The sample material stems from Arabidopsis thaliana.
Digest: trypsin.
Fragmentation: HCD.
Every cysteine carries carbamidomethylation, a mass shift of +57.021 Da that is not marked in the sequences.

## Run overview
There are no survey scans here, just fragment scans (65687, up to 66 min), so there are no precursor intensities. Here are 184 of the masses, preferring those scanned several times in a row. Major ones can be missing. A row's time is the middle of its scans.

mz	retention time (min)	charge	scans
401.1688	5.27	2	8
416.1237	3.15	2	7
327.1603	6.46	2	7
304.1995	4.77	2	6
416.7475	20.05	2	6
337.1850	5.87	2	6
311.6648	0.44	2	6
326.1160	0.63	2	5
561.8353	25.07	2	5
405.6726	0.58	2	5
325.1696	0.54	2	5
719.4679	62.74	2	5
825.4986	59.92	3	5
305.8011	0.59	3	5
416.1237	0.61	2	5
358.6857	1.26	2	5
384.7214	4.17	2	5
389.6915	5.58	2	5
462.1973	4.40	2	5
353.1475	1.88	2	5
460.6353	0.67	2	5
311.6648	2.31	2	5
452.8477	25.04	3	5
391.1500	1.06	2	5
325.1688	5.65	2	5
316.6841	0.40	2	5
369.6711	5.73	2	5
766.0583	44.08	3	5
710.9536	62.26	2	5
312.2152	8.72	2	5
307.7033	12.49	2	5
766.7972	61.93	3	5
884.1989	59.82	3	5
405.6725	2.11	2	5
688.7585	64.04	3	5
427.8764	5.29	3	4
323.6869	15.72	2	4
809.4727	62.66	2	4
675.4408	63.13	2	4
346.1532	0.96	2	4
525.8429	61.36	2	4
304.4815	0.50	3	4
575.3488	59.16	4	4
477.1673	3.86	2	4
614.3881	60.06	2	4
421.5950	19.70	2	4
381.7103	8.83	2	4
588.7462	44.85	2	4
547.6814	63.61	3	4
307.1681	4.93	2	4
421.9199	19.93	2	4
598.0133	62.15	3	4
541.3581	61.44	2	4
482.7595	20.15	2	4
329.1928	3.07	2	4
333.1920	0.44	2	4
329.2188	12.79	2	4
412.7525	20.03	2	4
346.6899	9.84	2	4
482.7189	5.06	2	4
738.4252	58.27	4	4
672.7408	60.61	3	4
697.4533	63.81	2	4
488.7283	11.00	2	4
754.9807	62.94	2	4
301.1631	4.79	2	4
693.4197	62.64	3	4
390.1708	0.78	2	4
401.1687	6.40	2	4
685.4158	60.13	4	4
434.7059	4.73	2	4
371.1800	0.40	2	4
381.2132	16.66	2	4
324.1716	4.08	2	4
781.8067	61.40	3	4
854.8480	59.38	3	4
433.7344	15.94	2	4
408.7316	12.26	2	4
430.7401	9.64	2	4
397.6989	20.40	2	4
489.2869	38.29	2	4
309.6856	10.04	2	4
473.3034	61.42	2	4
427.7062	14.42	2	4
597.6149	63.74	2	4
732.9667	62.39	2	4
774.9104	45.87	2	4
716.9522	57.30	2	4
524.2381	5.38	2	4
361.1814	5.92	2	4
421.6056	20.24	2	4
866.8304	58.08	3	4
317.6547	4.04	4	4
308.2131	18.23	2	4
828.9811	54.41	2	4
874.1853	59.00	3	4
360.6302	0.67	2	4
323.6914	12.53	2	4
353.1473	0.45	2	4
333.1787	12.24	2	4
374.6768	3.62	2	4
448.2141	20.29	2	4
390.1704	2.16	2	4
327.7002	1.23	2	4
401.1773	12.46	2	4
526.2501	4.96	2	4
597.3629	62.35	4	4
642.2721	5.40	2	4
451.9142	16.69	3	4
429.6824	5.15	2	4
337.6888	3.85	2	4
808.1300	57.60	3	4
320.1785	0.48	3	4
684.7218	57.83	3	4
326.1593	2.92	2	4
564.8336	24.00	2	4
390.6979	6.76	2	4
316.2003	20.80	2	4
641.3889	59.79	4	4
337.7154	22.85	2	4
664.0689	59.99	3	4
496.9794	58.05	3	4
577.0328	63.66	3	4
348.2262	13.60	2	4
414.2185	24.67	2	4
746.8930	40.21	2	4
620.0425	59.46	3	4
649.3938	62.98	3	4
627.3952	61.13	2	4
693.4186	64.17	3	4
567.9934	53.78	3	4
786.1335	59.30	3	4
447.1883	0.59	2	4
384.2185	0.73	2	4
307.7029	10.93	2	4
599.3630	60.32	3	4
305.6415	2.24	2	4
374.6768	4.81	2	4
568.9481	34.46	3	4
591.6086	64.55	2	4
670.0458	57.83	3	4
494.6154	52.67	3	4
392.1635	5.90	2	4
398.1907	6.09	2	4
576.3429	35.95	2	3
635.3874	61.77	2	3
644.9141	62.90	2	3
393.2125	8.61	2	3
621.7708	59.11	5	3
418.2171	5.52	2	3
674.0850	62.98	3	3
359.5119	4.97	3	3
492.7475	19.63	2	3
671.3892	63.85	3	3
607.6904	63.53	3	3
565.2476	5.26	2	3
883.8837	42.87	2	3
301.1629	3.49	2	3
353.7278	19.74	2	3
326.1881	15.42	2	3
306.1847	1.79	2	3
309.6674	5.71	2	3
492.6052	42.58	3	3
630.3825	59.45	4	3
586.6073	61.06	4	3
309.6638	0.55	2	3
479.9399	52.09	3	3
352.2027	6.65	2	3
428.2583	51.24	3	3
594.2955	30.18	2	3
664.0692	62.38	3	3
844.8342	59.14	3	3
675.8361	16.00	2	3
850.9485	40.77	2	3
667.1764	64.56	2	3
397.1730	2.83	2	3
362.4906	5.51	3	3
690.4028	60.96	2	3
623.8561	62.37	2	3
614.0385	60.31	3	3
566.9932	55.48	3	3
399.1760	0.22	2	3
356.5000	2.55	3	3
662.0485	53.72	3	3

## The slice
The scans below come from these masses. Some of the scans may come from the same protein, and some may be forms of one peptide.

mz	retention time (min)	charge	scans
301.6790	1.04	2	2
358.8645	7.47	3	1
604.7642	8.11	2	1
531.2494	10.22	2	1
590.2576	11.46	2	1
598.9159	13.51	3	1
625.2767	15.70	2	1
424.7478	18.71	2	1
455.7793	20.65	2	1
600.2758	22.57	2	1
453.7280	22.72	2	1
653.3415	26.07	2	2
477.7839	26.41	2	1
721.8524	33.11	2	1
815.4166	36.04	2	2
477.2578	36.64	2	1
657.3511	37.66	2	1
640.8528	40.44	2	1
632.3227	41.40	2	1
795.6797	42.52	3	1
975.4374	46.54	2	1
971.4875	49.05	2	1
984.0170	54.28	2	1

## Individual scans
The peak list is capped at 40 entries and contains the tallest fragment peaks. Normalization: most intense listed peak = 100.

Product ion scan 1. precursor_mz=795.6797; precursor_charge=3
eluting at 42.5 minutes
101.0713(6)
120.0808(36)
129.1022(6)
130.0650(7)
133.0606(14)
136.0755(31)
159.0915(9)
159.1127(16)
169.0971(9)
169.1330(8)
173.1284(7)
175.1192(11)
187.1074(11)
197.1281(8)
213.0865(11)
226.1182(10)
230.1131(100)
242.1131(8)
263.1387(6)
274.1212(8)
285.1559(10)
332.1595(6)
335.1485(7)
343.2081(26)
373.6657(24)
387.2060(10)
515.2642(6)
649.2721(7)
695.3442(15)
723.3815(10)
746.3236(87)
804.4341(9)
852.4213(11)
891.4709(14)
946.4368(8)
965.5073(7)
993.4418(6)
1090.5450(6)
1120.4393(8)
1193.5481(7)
Proposed peptide: LGNPDETYDDFTASLPANECR
Match confidence: 90%
Runners-up: none found
From: Actin-depolymerizing factor 7 (ADF7, Q67ZM4)
Ion assignments: 175.1192 y1 | 335.1485 y2 | 649.2721 y5 | 746.3236 y6 | 373.6657 y6^2 | 946.4368 y8 | 285.1559 b3 | 1120.4393 b10 | 120.0808 imm(F) | 136.0755 imm(Y)

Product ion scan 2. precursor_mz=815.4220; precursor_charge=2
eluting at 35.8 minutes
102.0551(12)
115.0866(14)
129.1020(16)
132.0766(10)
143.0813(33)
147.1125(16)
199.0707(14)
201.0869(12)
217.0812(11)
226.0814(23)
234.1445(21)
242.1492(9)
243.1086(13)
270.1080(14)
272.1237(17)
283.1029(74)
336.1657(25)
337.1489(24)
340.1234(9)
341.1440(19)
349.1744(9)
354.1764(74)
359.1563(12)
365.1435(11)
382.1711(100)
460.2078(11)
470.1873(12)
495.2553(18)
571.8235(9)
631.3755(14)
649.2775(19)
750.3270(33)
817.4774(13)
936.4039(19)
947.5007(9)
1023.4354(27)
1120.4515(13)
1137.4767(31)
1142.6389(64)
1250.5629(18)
Proposed peptide: AAESEPDLSVTVNGLK
Match confidence: 90%
Runners-up: none found
From: Dihydropyrimidine dehydrogenase (NADP(+)), chloroplastic (PYD1, Q9LVI9)
Ion assignments: 147.1125 y1 | 631.3755 y6 | 817.4774 y8 | 1142.6389 y11 | 571.8235 y11^2 | 143.0813 b2 | 272.1237 b3 | 359.1563 b4 | 129.1020 y1-18 | 341.1440 b4-18 | 470.1873 b5-18 | 115.0866 a2 | 102.0551 imm(E)

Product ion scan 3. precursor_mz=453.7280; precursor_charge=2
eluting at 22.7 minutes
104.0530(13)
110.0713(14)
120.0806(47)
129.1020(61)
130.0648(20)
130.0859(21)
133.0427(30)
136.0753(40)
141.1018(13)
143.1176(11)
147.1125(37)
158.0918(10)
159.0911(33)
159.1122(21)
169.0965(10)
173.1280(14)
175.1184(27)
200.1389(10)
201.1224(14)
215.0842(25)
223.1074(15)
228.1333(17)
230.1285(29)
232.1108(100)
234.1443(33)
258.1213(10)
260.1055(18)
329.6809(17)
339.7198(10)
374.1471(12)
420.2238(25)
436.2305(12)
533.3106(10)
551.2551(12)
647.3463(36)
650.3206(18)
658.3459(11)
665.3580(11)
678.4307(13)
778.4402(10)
Proposed peptide: CVNLWSK
Match confidence: 99%
Runners-up: none found
From: GDSL esterase/lipase At5g62930 (At5g62930, Q9FM04)
Ion assignments: 147.1125 y1 | 234.1443 y2 | 420.2238 y3 | 533.3106 y4 | 647.3463 y5 | 260.1055 b2 | 374.1471 b3 | 129.1020 y1-18 | 130.0859 y1-17 | 133.0427 a1 | 232.1108 a2 | 159.0911 imm(W)

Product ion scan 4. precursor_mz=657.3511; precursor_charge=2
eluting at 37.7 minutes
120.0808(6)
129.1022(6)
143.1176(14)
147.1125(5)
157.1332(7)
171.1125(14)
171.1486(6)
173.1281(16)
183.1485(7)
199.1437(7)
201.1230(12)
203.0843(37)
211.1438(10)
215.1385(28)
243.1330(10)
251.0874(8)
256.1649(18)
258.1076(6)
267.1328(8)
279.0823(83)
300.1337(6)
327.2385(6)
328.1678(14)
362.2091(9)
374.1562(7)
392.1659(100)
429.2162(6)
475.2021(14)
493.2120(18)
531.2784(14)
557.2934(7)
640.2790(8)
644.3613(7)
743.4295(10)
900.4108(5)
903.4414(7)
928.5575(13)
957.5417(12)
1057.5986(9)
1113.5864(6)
Proposed peptide: TVPLIEDEIER
Match confidence: 60%
Runners-up: none found
From: CRAL-TRIO domain-containing protein (At1g01630, A0A178W2W3), if the peptide is right
Ion assignments: 903.4414 y7 | 1113.5864 y9 | 557.2934 y9^2 | 201.1230 b2 | 173.1281 a2

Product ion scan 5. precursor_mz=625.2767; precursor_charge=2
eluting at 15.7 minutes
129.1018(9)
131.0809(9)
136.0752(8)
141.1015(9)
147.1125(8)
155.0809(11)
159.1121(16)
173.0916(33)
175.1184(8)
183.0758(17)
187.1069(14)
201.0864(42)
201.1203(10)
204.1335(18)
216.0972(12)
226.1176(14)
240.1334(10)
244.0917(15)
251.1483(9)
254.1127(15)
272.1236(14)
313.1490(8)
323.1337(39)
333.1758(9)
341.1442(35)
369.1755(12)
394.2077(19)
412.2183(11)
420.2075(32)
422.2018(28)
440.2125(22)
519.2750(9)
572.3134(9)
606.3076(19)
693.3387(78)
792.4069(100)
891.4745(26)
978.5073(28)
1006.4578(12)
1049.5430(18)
Proposed peptide: NEGFDDSPVNR
Match confidence: 90%
Runners-up: none found
From: Probable acyl-activating enzyme 18, peroxisomal (AAE18, Q84P17)
Ion assignments: 175.1184 y1 | 572.3134 y5 | 1006.4578 y9 | 244.0917 b2 | 216.0972 a2
Probable second peptide in the scan: EAASVVSSVSEGK (2+), giving 147.1125 y1 | 201.0864 b2 | 204.1335 y2 | 272.1236 b3 | 333.1758 y3 | 420.2075 y4 | 519.2750 y5 | 606.3076 y6 | 693.3387 y7 | 792.4069 y8 | 891.4745 y9 | 978.5073 y10 | 1049.5430 y11

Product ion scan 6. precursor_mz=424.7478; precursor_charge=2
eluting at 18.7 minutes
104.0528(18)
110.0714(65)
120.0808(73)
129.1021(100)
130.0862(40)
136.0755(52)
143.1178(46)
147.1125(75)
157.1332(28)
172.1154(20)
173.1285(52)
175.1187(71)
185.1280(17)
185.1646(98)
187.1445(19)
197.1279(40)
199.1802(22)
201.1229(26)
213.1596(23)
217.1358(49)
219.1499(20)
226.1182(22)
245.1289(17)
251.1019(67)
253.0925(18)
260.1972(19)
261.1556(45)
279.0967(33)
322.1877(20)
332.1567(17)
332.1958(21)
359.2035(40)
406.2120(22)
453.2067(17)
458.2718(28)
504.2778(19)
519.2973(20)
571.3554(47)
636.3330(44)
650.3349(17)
Proposed peptide: IVFVENK
Match confidence: 80%
Runners-up: none found
From: CRAL-TRIO domain-containing protein (At1g01630, A0A178W2W3), if the peptide is right
Ion assignments: 147.1125 y1 | 261.1556 y2 | 636.3330 y5 | 213.1596 b2 | 129.1021 y1-18 | 130.0862 y1-17 | 359.2035 y6-18^2 | 185.1646 a2 | 120.0808 imm(F)

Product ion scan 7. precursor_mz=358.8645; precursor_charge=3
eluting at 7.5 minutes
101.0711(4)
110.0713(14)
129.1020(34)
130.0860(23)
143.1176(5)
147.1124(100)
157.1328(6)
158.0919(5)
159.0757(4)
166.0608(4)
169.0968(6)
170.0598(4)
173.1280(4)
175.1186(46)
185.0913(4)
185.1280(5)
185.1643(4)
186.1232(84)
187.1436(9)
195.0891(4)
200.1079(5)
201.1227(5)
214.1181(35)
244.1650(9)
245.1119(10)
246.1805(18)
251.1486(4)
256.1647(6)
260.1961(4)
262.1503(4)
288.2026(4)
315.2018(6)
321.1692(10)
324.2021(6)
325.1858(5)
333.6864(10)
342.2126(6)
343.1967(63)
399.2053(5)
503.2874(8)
Proposed peptide: IHASPGIHSR
Match confidence: 95%
Runners-up: none found
From: Malonyl-CoA decarboxylase family protein (At4g04320, A0A654FMC0)
Ion assignments: 175.1186 y1 | 262.1503 y2 | 399.2053 y3 | 200.1079 y3^2 | 333.6864 y6^2 | 321.1692 y9^3 | 251.1486 b2 | 158.0919 y1-17 | 110.0713 imm(H)

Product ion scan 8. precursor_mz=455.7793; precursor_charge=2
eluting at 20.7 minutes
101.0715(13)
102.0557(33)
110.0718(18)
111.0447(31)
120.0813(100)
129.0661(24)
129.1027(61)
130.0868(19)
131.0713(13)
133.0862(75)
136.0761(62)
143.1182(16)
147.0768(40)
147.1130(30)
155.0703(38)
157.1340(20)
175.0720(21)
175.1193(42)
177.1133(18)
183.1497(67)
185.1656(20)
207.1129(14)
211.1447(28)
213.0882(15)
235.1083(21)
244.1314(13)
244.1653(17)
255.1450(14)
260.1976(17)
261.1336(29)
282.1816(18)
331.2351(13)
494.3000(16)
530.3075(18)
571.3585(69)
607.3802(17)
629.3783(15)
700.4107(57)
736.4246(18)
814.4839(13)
Proposed peptide: PIAVAIGNR
Match confidence: 98%
Runners-up: none found
From: CRAL-TRIO domain-containing protein (At1g01630, A0A178W2W3)
Ion assignments: 175.1193 y1 | 530.3075 y5 | 629.3783 y6 | 700.4107 y7 | 211.1447 b2 | 282.1816 b3 | 183.1497 a2

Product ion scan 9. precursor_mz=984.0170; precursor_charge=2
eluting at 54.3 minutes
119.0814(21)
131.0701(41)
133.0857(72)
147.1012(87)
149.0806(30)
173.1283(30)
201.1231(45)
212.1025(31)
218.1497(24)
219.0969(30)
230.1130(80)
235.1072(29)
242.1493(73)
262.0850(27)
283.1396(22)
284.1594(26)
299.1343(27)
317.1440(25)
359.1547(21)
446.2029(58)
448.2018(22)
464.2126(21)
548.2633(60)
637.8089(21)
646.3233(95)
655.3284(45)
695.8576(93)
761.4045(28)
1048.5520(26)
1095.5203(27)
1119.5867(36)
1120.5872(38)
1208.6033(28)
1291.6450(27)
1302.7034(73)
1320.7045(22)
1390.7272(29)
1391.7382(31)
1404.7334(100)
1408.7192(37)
Proposed peptide: TQSFVPSELSEIFGGQLK
Match confidence: 60%
Runners-up: none found
From: Ubiquitin carboxyl-terminal hydrolase 24 (UBP24, Q9FPS3), if the peptide is right
Ion assignments: 1404.7334 y13 | 230.1130 b2 | 317.1440 b3 | 464.2126 b4 | 212.1025 b2-18 | 299.1343 b3-18 | 446.2029 b4-18 | 284.1594 int. VPS

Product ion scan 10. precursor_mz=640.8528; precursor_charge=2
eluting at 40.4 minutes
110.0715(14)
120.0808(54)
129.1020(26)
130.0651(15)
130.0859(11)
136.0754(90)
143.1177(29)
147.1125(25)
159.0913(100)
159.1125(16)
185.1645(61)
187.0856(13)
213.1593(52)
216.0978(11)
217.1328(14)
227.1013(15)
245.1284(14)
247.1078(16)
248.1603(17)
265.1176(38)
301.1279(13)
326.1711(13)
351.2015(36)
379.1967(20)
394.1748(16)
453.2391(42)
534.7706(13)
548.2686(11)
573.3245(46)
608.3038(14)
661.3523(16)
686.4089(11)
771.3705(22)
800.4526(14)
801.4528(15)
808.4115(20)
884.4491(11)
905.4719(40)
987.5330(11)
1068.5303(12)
Proposed peptide: VIYPFIDANTK
Match confidence: 90%
Runners-up: none found
From: CRAL-TRIO domain-containing protein (At1g01630, A0A178W2W3)
Ion assignments: 147.1125 y1 | 248.1603 y2 | 548.2686 y5 | 661.3523 y6 | 808.4115 y7 | 905.4719 y8 | 453.2391 y8^2 | 1068.5303 y9 | 534.7706 y9^2 | 213.1593 b2 | 129.1020 y1-18 | 130.0859 y1-17 | 185.1645 a2 | 216.0978 int. NT | 217.1328 int. PF-28 | 245.1284 int. PF | 120.0808 imm(F) | 136.0754 imm(Y)

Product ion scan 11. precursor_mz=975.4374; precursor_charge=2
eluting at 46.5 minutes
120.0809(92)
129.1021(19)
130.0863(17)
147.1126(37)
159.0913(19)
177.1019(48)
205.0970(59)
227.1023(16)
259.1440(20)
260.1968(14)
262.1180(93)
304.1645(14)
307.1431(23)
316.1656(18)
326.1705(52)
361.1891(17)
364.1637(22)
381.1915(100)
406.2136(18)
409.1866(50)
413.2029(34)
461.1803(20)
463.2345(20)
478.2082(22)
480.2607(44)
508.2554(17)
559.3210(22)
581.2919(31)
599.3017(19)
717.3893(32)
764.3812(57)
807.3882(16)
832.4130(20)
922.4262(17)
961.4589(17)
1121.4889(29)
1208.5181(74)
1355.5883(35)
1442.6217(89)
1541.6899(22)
Proposed peptide: GFGFVSFSCEDSANNAIK
Match confidence: 99%
Runners-up: none found
From: Glycine-rich RNA-binding protein 4, mitochondrial (RBG4, Q9LIS2)
Ion assignments: 147.1126 y1 | 260.1968 y2 | 559.3210 y5 | 717.3893 y7 | 832.4130 y8 | 961.4589 y9 | 1121.4889 y10 | 1208.5181 y11 | 1355.5883 y12 | 1442.6217 y13 | 1541.6899 y14 | 205.0970 b2 | 262.1180 b3 | 409.1866 b4 | 508.2554 b5 | 129.1021 y1-18 | 130.0863 y1-17 | 177.1019 a2 | 381.1915 a4 | 480.2607 a5 | 304.1645 int. GFV | 120.0809 imm(F)

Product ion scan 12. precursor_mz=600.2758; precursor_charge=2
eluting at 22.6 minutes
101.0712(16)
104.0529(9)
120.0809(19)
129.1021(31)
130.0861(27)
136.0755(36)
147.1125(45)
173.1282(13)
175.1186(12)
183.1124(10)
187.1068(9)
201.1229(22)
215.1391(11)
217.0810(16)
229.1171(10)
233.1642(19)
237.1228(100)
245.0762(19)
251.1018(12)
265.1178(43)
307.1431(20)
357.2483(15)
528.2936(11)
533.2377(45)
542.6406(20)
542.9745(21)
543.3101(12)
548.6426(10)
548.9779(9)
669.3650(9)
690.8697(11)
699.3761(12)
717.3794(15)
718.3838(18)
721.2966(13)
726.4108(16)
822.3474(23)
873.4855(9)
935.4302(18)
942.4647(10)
Proposed peptide: TYLTGMPECK
Match confidence: 99%
Runners-up: none found
From: AP-1 complex subunit mu-2 (AP1M2, O22715)
Ion assignments: 147.1125 y1 | 307.1431 y2 | 533.2377 y4 | 721.2966 y6 | 822.3474 y7 | 935.4302 y8 | 265.1178 b2 | 129.1021 y1-18 | 130.0861 y1-17 | 237.1228 a2 | 215.1391 int. LT | 104.0529 imm(M) | 136.0755 imm(Y)

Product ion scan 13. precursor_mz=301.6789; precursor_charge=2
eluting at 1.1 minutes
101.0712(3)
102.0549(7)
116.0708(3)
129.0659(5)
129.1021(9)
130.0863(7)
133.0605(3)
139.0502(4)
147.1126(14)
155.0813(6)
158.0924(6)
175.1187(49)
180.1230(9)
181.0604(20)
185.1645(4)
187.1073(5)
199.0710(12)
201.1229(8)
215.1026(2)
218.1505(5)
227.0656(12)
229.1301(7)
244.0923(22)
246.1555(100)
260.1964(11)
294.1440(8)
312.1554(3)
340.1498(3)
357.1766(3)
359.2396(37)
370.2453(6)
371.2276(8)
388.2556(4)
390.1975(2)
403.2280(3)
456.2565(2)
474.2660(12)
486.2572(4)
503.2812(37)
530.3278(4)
Proposed peptide: no reliable match

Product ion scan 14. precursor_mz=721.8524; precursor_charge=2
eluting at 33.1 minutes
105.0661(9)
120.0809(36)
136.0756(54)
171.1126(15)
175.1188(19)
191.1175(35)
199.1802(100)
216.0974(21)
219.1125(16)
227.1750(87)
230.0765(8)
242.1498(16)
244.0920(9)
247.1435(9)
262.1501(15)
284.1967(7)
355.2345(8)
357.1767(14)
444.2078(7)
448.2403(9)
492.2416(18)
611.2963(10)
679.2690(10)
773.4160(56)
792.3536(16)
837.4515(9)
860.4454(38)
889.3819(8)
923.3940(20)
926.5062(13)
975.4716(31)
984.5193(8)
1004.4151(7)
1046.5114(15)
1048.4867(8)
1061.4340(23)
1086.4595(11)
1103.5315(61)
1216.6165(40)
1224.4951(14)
Proposed peptide: SQNEFTSIM(+15.99)LTR
Match confidence: 90%
Runners-up: none found
From: hypothetical protein (At1g27090, A0A178W3A8)
Ion assignments: 175.1188 y1 | 837.4515 y7 | 984.5193 y8 | 216.0974 b2 | 120.0809 imm(F)
Probable second peptide in the scan: LILGADSPAITESR (2+), giving 227.1750 b2 | 262.1501 y2 | 492.2416 y4 | 773.4160 y7 | 860.4454 y8 | 975.4716 y9 | 1046.5114 y10 | 1103.5315 y11 | 1216.6165 y12

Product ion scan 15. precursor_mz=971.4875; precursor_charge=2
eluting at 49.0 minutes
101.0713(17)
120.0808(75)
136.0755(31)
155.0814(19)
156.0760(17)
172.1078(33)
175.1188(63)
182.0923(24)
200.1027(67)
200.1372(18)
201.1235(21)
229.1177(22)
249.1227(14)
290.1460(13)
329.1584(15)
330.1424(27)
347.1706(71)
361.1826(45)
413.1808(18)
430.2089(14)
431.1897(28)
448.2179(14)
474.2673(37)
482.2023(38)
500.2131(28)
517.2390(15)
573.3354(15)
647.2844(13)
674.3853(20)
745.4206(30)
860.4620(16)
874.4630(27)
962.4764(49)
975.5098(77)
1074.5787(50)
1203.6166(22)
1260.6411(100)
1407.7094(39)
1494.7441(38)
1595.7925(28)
Proposed peptide: QAFTSFGEVTEATVIADR
Match confidence: 90%
Runners-up: none found
From: Glycine-rich RNA-binding protein 4, mitochondrial (RBG4, Q9LIS2)
Ion assignments: 175.1188 y1 | 290.1460 y2 | 361.1826 y3 | 474.2673 y4 | 573.3354 y5 | 674.3853 y6 | 745.4206 y7 | 874.4630 y8 | 975.5098 y9 | 1074.5787 y10 | 1203.6166 y11 | 1260.6411 y12 | 1407.7094 y13 | 1494.7441 y14 | 1595.7925 y15 | 200.1027 b2 | 347.1706 b3 | 448.2179 b4 | 182.0923 b2-18 | 329.1584 b3-18 | 330.1424 b3-17 | 430.2089 b4-18 | 431.1897 b4-17 | 517.2390 b5-18 | 101.0713 a1 | 172.1078 a2 | 962.4764 p-18^2 | 201.1235 int. VT | 229.1177 int. EV | 249.1227 int. FT | 120.0808 imm(F)

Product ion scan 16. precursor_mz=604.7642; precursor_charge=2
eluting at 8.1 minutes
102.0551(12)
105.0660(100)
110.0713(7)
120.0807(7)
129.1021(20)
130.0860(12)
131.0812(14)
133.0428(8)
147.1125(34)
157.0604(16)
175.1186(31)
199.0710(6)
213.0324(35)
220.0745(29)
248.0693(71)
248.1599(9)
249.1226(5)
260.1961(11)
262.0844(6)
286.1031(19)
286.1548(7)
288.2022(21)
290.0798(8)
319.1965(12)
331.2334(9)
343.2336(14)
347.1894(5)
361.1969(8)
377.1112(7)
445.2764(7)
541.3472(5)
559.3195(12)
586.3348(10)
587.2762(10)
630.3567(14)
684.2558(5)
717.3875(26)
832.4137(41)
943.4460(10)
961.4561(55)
Compared with scan 11, the neutral mass is about 741.35 Da lighter. Recurring here: scan 11's y1, y2, y5, y7, y8 and y9.
Proposed peptide: SCEDSANNAIK
Match confidence: 99%
Runners-up: none found
From: Glycine-rich RNA-binding protein 4, mitochondrial (RBG4, Q9LIS2)
Ion assignments: 147.1125 y1 | 260.1961 y2 | 331.2334 y3 | 445.2764 y4 | 559.3195 y5 | 630.3567 y6 | 717.3875 y7 | 832.4137 y8 | 961.4561 y9 | 248.0693 b2 | 377.1112 b3 | 129.1021 y1-18 | 130.0860 y1-17 | 943.4460 y9-18 | 220.0745 a2 | 262.0844 int. CE-28 | 290.0798 int. CE | 102.0551 imm(E) | 133.0428 imm(C(cam))

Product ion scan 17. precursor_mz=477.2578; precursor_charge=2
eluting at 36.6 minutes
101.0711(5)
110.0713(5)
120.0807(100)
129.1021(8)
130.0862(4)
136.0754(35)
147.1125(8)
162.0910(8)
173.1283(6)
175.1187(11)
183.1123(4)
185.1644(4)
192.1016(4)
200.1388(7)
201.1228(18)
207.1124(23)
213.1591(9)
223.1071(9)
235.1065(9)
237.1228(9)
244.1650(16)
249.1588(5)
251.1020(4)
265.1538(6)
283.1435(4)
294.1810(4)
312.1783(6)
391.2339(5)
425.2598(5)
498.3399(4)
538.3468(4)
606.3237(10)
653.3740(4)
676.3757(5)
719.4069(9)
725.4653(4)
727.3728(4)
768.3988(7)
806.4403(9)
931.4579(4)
Proposed peptide: FSLSQFPK
Match confidence: 99%
Runners-up: none found
From: Malonyl-CoA decarboxylase family protein (At4g04320, A0A654FMC0)
Ion assignments: 147.1125 y1 | 244.1650 y2 | 391.2339 y3 | 606.3237 y5 | 719.4069 y6 | 806.4403 y7 | 235.1065 b2 | 129.1021 y1-18 | 130.0862 y1-17 | 207.1124 a2 | 173.1283 int. SL-28 | 183.1123 int. SL-18 | 201.1228 int. SL | 101.0711 imm(Q) | 120.0807 imm(F)
Probable second peptide in the scan: FSYTYDDLIHR (3+), giving 175.1187 y1 | 312.1783 y2 | 425.2598 y3 | 538.3468 y4 | 653.3740 y5 | 768.3988 y6 | 931.4579 y7

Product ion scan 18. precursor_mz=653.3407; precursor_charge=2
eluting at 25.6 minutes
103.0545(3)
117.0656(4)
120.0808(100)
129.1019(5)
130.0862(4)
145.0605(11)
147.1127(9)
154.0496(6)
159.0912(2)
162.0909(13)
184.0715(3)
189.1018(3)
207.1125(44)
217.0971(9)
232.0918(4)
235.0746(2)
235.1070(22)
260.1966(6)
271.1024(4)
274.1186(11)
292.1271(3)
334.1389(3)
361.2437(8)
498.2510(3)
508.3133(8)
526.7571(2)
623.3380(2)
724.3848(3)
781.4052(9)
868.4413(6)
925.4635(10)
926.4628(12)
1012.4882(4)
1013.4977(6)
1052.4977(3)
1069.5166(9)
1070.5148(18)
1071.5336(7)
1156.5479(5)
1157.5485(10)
Proposed peptide: unassigned

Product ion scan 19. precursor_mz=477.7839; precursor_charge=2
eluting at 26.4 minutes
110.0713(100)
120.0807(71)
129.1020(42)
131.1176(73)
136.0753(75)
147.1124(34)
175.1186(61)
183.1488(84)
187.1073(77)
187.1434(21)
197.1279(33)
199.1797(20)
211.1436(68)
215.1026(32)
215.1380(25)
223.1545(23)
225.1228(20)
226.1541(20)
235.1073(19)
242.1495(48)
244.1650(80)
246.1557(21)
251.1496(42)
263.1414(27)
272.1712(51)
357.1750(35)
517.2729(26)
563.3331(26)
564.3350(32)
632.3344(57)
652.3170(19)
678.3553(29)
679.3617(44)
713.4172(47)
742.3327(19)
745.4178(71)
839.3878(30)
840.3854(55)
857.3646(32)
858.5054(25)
Proposed peptide: IQLQDIPK
Match confidence: 90%
Runners-up: none found
From: Ubiquitin carboxyl-terminal hydrolase 24 (UBP24, Q9FPS3)
Ion assignments: 147.1124 y1 | 244.1650 y2 | 713.4172 y6 | 242.1495 b2 | 129.1020 y1-18 | 226.1541 y2-18 | 225.1228 b2-17

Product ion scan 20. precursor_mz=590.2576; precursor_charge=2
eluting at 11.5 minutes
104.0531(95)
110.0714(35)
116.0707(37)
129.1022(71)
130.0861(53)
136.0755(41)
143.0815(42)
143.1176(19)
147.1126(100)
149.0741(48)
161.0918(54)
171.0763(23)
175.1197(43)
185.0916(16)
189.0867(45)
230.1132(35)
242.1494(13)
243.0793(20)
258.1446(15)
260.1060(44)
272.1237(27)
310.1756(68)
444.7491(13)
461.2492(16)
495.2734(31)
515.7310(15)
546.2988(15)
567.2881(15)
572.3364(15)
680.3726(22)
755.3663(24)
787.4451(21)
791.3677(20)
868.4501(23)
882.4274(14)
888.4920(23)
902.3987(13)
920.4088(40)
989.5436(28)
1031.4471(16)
Proposed peptide: MQETNDWQK
Match confidence: 99%
Runners-up: none found
From: GDSL esterase/lipase At5g62930 (At5g62930, Q9FM04)
Ion assignments: 147.1126 y1 | 461.2492 y3 | 791.3677 y6 | 920.4088 y7 | 260.1060 b2 | 129.1022 y1-18 | 130.0861 y1-17 | 258.1446 y2-17 | 902.3987 y7-18 | 1031.4471 y8-17 | 515.7310 y8-18^2 | 243.0793 b2-17 | 104.0531 imm(M)

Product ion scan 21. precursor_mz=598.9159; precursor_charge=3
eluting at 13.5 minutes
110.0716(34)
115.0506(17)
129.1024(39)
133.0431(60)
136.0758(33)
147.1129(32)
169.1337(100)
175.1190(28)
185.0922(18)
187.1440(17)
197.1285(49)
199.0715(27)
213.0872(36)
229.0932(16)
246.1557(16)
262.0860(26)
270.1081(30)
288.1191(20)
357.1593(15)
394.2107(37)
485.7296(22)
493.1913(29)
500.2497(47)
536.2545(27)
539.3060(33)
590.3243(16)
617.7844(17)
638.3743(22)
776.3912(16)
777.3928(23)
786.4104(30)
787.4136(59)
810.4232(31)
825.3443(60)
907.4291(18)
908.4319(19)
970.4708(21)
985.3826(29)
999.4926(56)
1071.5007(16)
Proposed peptide: GGNDGCYTCGDVGHVAR
Match confidence: 99%
Runners-up: none found
From: Cold shock protein 1 (CSP1, O65639)
Ion assignments: 175.1190 y1 | 246.1557 y2 | 539.3060 y5 | 638.3743 y6 | 810.4232 y8 | 485.7296 y9^2 | 1071.5007 y10 | 536.2545 y10^2 | 617.7844 y11^2 | 115.0506 b2 | 229.0932 b3 | 110.0716 imm(H) | 133.0431 imm(C(cam)) | 136.0758 imm(Y)

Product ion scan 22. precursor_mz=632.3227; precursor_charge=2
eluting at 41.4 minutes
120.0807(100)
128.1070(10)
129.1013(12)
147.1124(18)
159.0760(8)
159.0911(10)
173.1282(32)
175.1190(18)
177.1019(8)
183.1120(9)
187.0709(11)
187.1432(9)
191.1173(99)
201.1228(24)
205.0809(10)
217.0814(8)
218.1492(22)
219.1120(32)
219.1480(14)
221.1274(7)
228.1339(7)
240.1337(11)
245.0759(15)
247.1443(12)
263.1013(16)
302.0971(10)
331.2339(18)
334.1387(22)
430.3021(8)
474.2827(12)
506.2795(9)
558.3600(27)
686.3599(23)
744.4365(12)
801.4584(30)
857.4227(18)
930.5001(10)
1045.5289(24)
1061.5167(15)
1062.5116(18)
Proposed peptide: AFDEGWGAVIAK
Match confidence: 99%
Runners-up: none found
From: Dihydropyrimidine dehydrogenase (NADP(+)), chloroplastic (PYD1, Q9LVI9)
Ion assignments: 147.1124 y1 | 218.1492 y2 | 331.2339 y3 | 430.3021 y4 | 558.3600 y6 | 744.4365 y7 | 801.4584 y8 | 930.5001 y9 | 1045.5289 y10 | 219.1120 b2 | 334.1387 b3 | 129.1013 y1-18 | 201.1228 y2-17 | 191.1173 a2 | 159.0760 int. EG-28 | 187.0709 int. EG | 217.0814 int. DE-28 | 228.1339 int. GAV | 245.0759 int. DE | 263.1013 int. FD | 302.0971 int. DEG | 120.0807 imm(F) | 159.0911 imm(W)

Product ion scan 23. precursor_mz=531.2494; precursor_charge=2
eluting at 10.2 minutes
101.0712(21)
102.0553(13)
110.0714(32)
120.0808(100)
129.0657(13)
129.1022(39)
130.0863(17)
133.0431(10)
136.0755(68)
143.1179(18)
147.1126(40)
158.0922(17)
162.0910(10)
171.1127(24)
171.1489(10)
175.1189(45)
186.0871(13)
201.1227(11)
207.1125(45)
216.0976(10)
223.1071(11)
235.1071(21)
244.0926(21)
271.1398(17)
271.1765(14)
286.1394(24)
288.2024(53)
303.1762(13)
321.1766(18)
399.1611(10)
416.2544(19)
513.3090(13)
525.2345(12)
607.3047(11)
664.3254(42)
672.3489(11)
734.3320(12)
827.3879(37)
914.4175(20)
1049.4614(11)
Proposed peptide: FSYGSQGSTK
Match confidence: 99%
Runners-up: none found
From: Ubiquitin carboxyl-terminal hydrolase 24 (UBP24, Q9FPS3)
Ion assignments: 147.1126 y1 | 607.3047 y6 | 664.3254 y7 | 827.3879 y8 | 914.4175 y9 | 235.1071 b2 | 129.1022 y1-18 | 130.0863 y1-17 | 207.1125 a2 | 158.0922 int. QG-28 | 186.0871 int. QG | 216.0976 int. SQ | 101.0712 imm(Q) | 120.0808 imm(F) | 136.0755 imm(Y)

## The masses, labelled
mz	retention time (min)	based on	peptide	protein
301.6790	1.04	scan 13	unassigned	-
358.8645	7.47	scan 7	IHASPGIHSR	Malonyl-CoA decarboxylase family protein (A0A654FMC0)
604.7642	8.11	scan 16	SCEDSANNAIK	RBG4
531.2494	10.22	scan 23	FSYGSQGSTK	UBP24
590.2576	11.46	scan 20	MQETNDWQK	At5g62930
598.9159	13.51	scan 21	GGNDGCYTCGDVGHVAR	CSP1
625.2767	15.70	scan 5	NEGFDDSPVNR	AAE18
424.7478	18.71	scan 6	IVFVENK (uncertain)	CRAL-TRIO domain-containing protein (A0A178W2W3), if the peptide is right
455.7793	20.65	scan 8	PIAVAIGNR	CRAL-TRIO domain-containing protein (A0A178W2W3)
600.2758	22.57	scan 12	TYLTGMPECK	AP1M2
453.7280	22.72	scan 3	CVNLWSK	At5g62930
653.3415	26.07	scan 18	unassigned	-
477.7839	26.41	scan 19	IQLQDIPK	UBP24
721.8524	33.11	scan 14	SQNEFTSIM(+15.99)LTR	hypothetical protein (A0A178W3A8)
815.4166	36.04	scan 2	AAESEPDLSVTVNGLK	PYD1
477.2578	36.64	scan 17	FSLSQFPK	Malonyl-CoA decarboxylase family protein (A0A654FMC0)
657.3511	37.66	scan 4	TVPLIEDEIER (uncertain)	CRAL-TRIO domain-containing protein (A0A178W2W3), if the peptide is right
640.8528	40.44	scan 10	VIYPFIDANTK	CRAL-TRIO domain-containing protein (A0A178W2W3)
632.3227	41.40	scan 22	AFDEGWGAVIAK	PYD1
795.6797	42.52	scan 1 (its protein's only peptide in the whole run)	LGNPDETYDDFTASLPANECR	ADF7 (rests on one peptide)
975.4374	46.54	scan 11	GFGFVSFSCEDSANNAIK	RBG4
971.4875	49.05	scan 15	QAFTSFGEVTEATVIADR	RBG4
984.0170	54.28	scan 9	TQSFVPSELSEIFGGQLK (uncertain)	UBP24, if the peptide is right

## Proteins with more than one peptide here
- Scans 2 and 22: 2 peptides of Dihydropyrimidine dehydrogenase (NADP(+)), chloroplastic (PYD1, Q9LVI9). These scans cover residues 45-60 and 82-93 of its 426 residues.
- Scans 3 and 20: 2 peptides of GDSL esterase/lipase At5g62930 (At5g62930, Q9FM04). These scans cover residues 168-183 of its 242 residues.
- Scans 7 and 17: 2 peptides of Malonyl-CoA decarboxylase family protein (At4g04320, A0A654FMC0). These scans cover residues 22-29 and 508-517 of its 518 residues.
- Scans 8 and 10: 2 peptides of CRAL-TRIO domain-containing protein (At1g01630, A0A178W2W3). These scans cover residues 112-120 and 205-215 of its 255 residues. Scans 4 and 6 may belong here too.
- Scans 11, 15 and 16: 3 peptides of Glycine-rich RNA-binding protein 4, mitochondrial (RBG4, Q9LIS2). These scans cover residues 53-70 and 77-94 of its 136 residues.
- Scans 19 and 23: 2 peptides of Ubiquitin carboxyl-terminal hydrolase 24 (UBP24, Q9FPS3). These scans cover residues 228-235 and 456-465 of its 551 residues. Scan 9 may belong here too.